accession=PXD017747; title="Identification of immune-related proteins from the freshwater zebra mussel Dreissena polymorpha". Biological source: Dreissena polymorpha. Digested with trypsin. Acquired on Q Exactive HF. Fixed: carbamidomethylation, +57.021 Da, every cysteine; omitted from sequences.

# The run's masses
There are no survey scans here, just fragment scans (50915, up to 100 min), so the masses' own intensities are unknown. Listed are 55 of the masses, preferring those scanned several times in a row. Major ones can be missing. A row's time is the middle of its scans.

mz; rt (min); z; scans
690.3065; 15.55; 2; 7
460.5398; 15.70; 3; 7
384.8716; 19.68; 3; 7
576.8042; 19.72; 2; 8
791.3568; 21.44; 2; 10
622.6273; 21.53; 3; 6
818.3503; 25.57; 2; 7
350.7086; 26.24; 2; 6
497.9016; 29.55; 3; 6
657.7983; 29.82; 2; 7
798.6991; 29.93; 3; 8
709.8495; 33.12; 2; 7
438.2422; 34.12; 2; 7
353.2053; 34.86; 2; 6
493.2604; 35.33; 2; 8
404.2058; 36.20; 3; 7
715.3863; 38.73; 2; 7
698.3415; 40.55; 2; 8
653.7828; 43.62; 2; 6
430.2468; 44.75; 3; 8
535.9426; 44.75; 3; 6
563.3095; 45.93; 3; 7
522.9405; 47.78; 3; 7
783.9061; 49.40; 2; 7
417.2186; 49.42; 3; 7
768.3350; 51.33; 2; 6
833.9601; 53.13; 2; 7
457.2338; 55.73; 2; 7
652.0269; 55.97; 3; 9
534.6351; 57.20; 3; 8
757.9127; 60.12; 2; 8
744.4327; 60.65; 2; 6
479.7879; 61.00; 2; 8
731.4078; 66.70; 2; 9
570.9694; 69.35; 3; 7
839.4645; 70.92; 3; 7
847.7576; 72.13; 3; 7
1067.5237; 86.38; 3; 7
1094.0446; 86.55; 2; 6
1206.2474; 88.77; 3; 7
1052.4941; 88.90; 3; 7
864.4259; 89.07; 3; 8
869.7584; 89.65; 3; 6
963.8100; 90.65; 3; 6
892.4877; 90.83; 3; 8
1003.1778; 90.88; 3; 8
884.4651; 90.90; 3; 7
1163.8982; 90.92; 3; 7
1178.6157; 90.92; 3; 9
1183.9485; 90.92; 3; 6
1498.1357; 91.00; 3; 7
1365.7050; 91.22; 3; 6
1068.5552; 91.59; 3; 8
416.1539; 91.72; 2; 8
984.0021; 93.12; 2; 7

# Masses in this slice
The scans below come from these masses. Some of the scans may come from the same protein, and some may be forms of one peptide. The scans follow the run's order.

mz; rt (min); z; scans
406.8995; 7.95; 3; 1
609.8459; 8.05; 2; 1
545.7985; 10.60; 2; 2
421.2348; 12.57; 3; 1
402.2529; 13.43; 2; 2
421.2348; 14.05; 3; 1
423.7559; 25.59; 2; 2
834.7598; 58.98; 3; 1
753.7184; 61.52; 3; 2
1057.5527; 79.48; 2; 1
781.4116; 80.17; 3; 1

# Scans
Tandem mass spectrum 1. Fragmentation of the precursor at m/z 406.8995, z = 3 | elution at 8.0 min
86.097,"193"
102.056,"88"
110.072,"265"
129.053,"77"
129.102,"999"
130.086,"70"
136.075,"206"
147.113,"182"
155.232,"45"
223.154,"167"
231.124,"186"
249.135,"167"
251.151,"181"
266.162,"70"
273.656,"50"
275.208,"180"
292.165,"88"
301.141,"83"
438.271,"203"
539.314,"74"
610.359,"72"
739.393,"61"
Candidate: KHLTEATYKK (99%)
Explained peaks: y1 147.113, y2 275.208, y3 438.271, y4 539.314, y5 610.359, y6 739.393, b2 266.162, y1-H2O 129.102, y1-NH3 130.086, b2-NH3 249.135, internal HL-CO 223.154, internal HL 251.151, internal YK 292.165, Imm-L/I 86.097, Imm-E 102.056, Imm-H 110.072, Imm-Y 136.075

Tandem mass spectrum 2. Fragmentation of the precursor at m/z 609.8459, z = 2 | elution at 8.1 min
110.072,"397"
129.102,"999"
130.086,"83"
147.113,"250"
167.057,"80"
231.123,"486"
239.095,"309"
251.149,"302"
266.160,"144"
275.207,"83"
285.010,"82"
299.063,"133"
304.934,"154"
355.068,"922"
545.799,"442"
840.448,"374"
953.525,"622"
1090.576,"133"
The same neutral mass as scan 1, in a different charge state and at about the same time. Shared peaks include that scan's b2, y1 and y2.
Candidate: KHLTEATYKK (99%)
Explained peaks: y1 147.113, y2 275.207, y7 840.448, y8 953.525, y9 1090.576, y9^2 545.799, b2 266.160, y1-H2O 129.102, y1-NH3 130.086, internal HL 251.149, Imm-H 110.072

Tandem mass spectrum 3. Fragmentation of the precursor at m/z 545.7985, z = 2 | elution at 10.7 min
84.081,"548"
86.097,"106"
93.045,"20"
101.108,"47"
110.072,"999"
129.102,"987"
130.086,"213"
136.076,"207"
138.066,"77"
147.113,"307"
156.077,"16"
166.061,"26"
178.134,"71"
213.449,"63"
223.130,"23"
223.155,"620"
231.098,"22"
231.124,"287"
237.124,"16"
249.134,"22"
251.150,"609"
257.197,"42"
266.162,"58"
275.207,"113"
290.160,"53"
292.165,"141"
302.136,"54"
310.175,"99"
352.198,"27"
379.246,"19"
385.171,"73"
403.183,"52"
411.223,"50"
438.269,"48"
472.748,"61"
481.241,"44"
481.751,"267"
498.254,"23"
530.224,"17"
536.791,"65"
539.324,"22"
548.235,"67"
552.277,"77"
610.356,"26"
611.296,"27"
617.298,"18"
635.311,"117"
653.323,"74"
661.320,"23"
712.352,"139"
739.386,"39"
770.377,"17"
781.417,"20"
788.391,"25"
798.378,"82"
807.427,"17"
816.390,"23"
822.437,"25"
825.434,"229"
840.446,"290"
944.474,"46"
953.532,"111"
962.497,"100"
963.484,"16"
Relative to scan 1, the neutral mass is about 128.09 Da lighter. The peaks in common include that scan's y1, y2, y3, y4 and y5.
Candidate: HLTEATYKK (99%)
Explained peaks: y1 147.113, y2 275.207, y3 438.269, y4 539.324, y5 610.356, y7 840.446, y8 953.532, b2 251.150, b3 352.198, b4 481.241, b5 552.277, b6 653.323, b7 816.390, b8 944.474, b8^2 472.748, y1-H2O 129.102, y1-NH3 130.086, y2-H2O 257.197, y7-H2O 822.437, b6-H2O 635.311, b7-H2O 798.378, a2 223.155, a7 788.391, prec-H2O^2 536.791, internal TE 231.098, internal YK 292.165, internal TEA 302.136, internal TEAT 403.183, Imm-K-NH3 84.081, Imm-L/I 86.097, Imm-K 101.108, Imm-H 110.072, Imm-Y 136.076

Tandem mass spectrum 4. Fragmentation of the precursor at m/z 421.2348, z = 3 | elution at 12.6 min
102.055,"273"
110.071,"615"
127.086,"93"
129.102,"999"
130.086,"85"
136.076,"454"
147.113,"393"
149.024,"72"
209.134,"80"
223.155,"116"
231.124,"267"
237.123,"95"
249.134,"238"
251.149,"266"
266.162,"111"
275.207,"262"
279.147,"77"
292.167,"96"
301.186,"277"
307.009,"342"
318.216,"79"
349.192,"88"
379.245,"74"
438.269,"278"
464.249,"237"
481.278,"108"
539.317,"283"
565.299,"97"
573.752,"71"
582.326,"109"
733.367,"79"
Relative to scan 2, this peptide measures about 43.01 Da heavier. Shared peaks include that scan's b2 and y1. Moved by the same mass: that scan's y2 to 318.216.
Candidate: KHLTEATYK[+43.0058]K (85%)
Explained peaks: y1 147.113, y2 318.216, y3 481.278, y4 582.326, b2 266.162, b3 379.245, y1-H2O 129.102, y1-NH3 130.086, y2-NH3 301.186, y3-NH3 464.249, y4-NH3 565.299, b2-NH3 249.134, internal HL-CO 223.155, internal HL 251.149, Imm-E 102.055, Imm-H 110.071, Imm-Y 136.076

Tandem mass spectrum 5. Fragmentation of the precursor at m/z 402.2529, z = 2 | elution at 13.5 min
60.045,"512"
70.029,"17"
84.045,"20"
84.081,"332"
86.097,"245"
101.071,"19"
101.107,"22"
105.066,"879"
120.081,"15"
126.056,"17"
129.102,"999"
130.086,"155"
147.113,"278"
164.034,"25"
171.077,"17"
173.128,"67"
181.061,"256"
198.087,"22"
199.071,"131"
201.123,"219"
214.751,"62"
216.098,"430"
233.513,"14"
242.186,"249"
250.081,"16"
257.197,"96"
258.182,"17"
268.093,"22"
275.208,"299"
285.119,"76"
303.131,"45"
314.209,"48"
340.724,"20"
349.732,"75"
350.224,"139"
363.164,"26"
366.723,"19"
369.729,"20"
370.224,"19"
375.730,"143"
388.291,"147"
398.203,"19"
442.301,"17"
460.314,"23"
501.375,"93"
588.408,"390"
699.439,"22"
Candidate: SQSLLKK (90%)
Explained peaks: y1 147.113, y2 275.208, y3 388.291, y4 501.375, y5 588.408, b2 216.098, b3 303.131, y1-H2O 129.102, y1-NH3 130.086, y2-H2O 257.197, y2-NH3 258.182, y6-NH3 699.439, y6-H2O^2 349.732, y6-NH3^2 350.224, b2-H2O 198.087, b2-NH3 199.071, b3-H2O 285.119, b4-H2O 398.203, a1 60.045, internal SL-CO 173.128, internal SL 201.123, internal LK 242.186, internal SLL 314.209, internal SLLK 442.301, Imm-Q-NH3 84.045, Imm-K-NH3 84.081, Imm-L/I 86.097, Imm-Q 101.071, Imm-K 101.107

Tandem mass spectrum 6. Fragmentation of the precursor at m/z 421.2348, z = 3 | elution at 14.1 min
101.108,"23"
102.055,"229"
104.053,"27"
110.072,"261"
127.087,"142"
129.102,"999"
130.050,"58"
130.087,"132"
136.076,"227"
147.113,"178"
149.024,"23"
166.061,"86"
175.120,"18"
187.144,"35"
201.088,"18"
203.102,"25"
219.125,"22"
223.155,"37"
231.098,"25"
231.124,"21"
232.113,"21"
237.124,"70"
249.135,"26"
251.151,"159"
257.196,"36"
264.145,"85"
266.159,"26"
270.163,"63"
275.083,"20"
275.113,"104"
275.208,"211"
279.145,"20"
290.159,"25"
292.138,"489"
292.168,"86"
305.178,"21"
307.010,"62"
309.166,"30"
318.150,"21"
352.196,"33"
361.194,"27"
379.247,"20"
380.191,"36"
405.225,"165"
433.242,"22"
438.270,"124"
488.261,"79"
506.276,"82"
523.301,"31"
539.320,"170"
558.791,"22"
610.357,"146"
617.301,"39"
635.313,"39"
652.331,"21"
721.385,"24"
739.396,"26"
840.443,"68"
Against scan 2, the neutral mass is about 43.01 Da heavier. Shared peaks include that scan's y1, y2 and y7. Moved by the same mass: scan 2's b2 to 309.166.
Candidate: K[+43.0058]HLTEATYKK (60%); [+43.0058]-KHLTEATYKK (25%)
The peaks do not settle the modification site.
Explained peaks (best match): y1 147.113, y2 275.208, y3 438.270, y4 539.320, y4^2 270.163, y5 610.357, y6 739.396, y7 840.443, b2 309.166, b4 523.301, b5 652.331, y1-H2O 129.102, y1-NH3 130.087, y2-H2O 257.196, y6-H2O 721.385, y6-H2O^2 361.194, b2-NH3 292.138, b3-NH3 405.225, b4-NH3 506.276, b5-NH3 635.313, internal EA 201.088, internal TE-CO 203.102, internal HL-CO 223.155, internal TE 231.098, internal HL 251.151, internal YK 292.168, internal HLT 352.196, Imm-K 101.108, Imm-E 102.055, Imm-H 110.072, Imm-Y 136.076

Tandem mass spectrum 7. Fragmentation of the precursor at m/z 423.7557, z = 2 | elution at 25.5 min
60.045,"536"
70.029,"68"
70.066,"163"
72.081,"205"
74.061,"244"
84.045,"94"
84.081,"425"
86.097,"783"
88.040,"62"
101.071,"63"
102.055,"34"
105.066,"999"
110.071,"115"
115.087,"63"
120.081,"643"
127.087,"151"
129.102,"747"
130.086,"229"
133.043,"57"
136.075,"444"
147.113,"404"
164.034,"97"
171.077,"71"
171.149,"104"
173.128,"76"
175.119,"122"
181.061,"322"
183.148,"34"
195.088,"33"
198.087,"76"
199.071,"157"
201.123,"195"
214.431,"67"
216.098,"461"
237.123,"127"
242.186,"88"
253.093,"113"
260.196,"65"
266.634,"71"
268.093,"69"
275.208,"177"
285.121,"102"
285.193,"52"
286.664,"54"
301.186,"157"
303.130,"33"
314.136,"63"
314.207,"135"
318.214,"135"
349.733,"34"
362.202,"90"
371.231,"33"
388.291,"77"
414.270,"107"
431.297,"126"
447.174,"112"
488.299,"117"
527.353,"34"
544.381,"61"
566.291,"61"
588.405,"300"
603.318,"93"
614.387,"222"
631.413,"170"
Relative to scan 5, the neutral mass is about 43.01 Da heavier. The peaks in common include that scan's b2, b3 and y1. Moved by the same mass: scan 5's y2 to 318.214, y3 to 431.297, y4 to 544.381, y5 to 631.413.
Candidate: SQSLLK[+43.0058]K (90%)
Explained peaks: y1 147.113, y2 318.214, y3 431.297, y4 544.381, y5 631.413, b2 216.098, b3 303.130, y1-H2O 129.102, y1-NH3 130.086, y2-NH3 301.186, y3-NH3 414.270, y4-NH3 527.353, y5-NH3 614.387, y6-H2O^2 371.231, b2-H2O 198.087, b2-NH3 199.071, b3-H2O 285.121, a1 60.045, internal SLL 314.207, Imm-Q-NH3 84.045, Imm-K-NH3 84.081, Imm-L/I 86.097, Imm-Q 101.071

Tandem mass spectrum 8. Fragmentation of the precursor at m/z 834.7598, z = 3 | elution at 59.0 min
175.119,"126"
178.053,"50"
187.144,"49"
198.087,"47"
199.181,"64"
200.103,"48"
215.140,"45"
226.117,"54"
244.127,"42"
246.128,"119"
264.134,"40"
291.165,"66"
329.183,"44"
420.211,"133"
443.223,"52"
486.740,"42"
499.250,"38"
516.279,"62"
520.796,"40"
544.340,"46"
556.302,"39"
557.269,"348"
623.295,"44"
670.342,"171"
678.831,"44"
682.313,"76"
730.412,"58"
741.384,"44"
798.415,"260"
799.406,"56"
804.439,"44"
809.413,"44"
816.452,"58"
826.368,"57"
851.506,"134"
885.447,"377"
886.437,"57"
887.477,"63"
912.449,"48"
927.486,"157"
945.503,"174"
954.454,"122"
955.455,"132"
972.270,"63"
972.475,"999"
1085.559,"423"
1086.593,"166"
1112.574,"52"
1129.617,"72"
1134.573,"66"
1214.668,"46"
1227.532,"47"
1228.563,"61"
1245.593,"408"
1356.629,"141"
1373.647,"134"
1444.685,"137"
Candidate: DKK[+43.0058]TTLGGTLAQCISSGALHEGSK (80%); DK[+43.0058]KTTLGGTLAQCISSGALHEGSK (10%)
The peaks do not settle the modification site.
Explained peaks (best match): y3 291.165, y4 420.211, y5 557.269, y6 670.342, y7 741.384, y8 798.415, y9 885.447, y9^2 443.223, y10 972.475, y10^2 486.740, y11 1085.559, y12 1245.593, y12^2 623.295, y13 1373.647, y14 1444.685, b2 244.127, b4 516.279, b6 730.412, b9 945.503, b11 1129.617, b15^2 809.413, y10-H2O 954.454, y10-NH3 955.455, y12-NH3 1228.563, y13-NH3 1356.629, b2-H2O 226.117, b4-NH3 499.250, b9-H2O 927.486, b10-H2O^2 520.796, b11-NH3 1112.574, b11-H2O^2 556.302, internal TL-CO 187.144, internal AQ 200.103, internal TL 215.140, internal TLGG 329.183

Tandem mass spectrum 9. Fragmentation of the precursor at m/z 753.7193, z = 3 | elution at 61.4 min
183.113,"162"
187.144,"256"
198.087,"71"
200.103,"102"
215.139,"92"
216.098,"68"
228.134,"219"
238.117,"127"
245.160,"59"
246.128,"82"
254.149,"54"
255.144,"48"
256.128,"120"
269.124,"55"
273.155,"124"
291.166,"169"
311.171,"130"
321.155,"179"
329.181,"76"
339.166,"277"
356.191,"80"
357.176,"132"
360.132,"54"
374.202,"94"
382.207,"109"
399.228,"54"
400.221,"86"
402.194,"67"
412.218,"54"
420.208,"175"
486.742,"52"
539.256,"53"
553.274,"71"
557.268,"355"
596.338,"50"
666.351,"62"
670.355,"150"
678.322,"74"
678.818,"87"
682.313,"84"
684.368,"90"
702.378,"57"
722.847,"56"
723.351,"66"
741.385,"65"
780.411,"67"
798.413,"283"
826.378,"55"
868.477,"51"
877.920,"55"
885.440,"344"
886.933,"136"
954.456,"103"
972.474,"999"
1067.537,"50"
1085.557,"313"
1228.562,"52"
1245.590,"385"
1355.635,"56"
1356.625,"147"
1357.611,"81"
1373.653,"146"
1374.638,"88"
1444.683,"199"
Candidate: K[+43.0058]TTLGGTLAQCISSGALHEGSK (75%); [+43.0058]-KTTLGGTLAQCISSGALHEGSK (15%)
The peaks do not settle the modification site.
Explained peaks (best match): y3 291.166, y4 420.208, y5 557.268, y6 670.355, y7 741.385, y8 798.413, y9 885.440, y10 972.474, y10^2 486.742, y11 1085.557, y12 1245.590, y13 1373.653, y14 1444.683, y14^2 722.847, y18^2 886.933, b2 273.155, b3 374.202, b7 702.378, y4-H2O 402.194, y5-H2O 539.256, y10-H2O 954.456, y11-H2O 1067.537, y12-NH3 1228.562, y13-H2O 1355.635, y13-NH3 1356.625, y13-H2O^2 678.322, y13-NH3^2 678.818, y18-H2O^2 877.920, b2-H2O 255.144, b2-NH3 256.128, b3-H2O 356.191, b3-NH3 357.176, b7-H2O 684.368, b8-H2O^2 399.228, a2 245.160, internal TL-CO 187.144, internal GGT-H2O 198.087, internal AQ 200.103, internal TL 215.139, internal GGT 216.098, internal LGG 228.134, internal TLGG 329.181, internal AQC 360.132, y14^2 iso1 723.351

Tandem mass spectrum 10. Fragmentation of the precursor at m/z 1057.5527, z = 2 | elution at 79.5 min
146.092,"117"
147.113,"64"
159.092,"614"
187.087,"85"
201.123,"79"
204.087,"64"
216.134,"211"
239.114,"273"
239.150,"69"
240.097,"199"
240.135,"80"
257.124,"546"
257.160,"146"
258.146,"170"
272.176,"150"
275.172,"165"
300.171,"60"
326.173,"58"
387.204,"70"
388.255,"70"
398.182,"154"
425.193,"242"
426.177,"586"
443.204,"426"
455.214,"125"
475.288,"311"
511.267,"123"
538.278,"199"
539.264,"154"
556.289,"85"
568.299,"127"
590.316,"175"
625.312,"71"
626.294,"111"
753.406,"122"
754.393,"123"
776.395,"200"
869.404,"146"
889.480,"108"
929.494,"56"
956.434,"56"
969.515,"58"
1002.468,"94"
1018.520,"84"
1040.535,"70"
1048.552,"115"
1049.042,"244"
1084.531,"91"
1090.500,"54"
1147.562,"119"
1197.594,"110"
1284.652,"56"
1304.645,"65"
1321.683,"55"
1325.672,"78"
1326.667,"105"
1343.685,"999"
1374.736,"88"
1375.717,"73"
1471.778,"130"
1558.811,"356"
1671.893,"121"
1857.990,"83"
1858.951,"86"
Candidate: QQWISKPVEELWDSLQK (99%)
Explained peaks: y1 147.113, y2 275.172, y3 388.255, y4 475.288, y5 590.316, y6 776.395, y7 889.480, y8 1018.520, y9 1147.562, y11 1343.685, y12 1471.778, y13 1558.811, y14 1671.893, y15 1857.990, y15^2 929.494, b2 257.124, b3 443.204, b4 556.289, y2-H2O 257.160, y2-NH3 258.146, y11-H2O 1325.672, y11-NH3 1326.667, b2-H2O 239.114, b2-NH3 240.097, b3-H2O 425.193, b3-NH3 426.177, b4-H2O 538.278, b4-NH3 539.264, b5-H2O 625.312, b5-NH3 626.294, b6-H2O 753.406, b6-NH3 754.393, b11-NH3 1321.683, prec-H2O^2 1048.552, prec-NH3^2 1049.042, internal IS 201.123, internal SK 216.134, internal WI-CO 272.176, internal WI 300.171, internal PVE 326.173, internal WIS 387.204, internal PVEE 455.214, internal PVEEL 568.299, Imm-W 159.092

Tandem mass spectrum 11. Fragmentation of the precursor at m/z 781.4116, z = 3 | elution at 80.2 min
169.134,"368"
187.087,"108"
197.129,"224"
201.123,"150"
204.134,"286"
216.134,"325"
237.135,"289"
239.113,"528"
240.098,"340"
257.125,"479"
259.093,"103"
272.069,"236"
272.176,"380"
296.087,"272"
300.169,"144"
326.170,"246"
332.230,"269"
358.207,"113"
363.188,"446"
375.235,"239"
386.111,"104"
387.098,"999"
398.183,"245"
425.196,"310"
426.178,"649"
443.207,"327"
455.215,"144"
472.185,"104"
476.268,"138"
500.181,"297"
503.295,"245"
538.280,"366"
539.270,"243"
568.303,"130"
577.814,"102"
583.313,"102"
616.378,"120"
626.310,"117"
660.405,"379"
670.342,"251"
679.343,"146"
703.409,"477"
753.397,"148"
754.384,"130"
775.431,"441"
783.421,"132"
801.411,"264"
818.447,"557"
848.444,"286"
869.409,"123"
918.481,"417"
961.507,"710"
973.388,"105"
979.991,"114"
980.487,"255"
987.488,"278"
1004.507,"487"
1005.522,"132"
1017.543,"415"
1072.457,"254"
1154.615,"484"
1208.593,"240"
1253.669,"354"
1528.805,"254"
Compared with scan 10, the neutral mass is about 228.12 Da heavier. Recurring here: that scan's b2 and b3. Moved by the same mass: scan 10's y1 to 375.235 (y3 here), y2 to 503.295 (y4 here), y3 to 616.378 (y5 here), y4 to 703.409 (y6 here).
Candidate: QQWISKPVEELWDSLQK[+43.0058]GK (90%)
Explained peaks: y2 204.134, y3 375.235, y4 503.295, y5 616.378, y6 703.409, b2 257.125, b3 443.207, y3-NH3 358.207, y7-NH3 801.411, y8-NH3 987.488, y11-H2O^2 679.343, b2-H2O 239.113, b2-NH3 240.098, b3-H2O 425.196, b3-NH3 426.178, b4-H2O 538.280, b6-NH3 754.384, b10-NH3 1208.593, internal PVE 326.170, internal PVEE 455.215

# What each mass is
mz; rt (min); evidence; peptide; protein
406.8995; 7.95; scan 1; KHLTEATYKK; Arginine kinase (A0A9D4I1A3)
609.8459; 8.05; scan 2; KHLTEATYKK; Arginine kinase (A0A9D4I1A3)
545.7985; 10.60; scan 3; HLTEATYKK; Arginine kinase (A0A9D4I1A3)
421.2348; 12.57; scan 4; KHLTEATYK[+43.0058]K; Arginine kinase (A0A9D4I1A3)
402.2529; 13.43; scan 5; SQSLLKK; Arginine kinase (A0A9D4I1A3)
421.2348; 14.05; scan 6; K[+43.0058]HLTEATYKK (site uncertain); Arginine kinase (A0A9D4I1A3)
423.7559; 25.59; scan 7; SQSLLK[+43.0058]K; Arginine kinase (A0A9D4I1A3)
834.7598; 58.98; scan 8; DKK[+43.0058]TTLGGTLAQCISSGALHEGSK (site uncertain); Arginine kinase (A0A9D4I1A3)
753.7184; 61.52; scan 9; K[+43.0058]TTLGGTLAQCISSGALHEGSK (site uncertain); Arginine kinase (A0A9D4I1A3)
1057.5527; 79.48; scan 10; QQWISKPVEELWDSLQK; Arginine kinase (A0A9D4I1A3)
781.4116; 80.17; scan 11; QQWISKPVEELWDSLQK[+43.0058]GK; Arginine kinase (A0A9D4I1A3)

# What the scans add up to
- Scans 1, 2, 3, 4, 5, 6, 7, 8, 9, 10 and 11: 7 peptides of Arginine kinase (DPMN_045310, A0A9D4I1A3). These scans cover residues 51-85 and 88-111 of its 765 residues.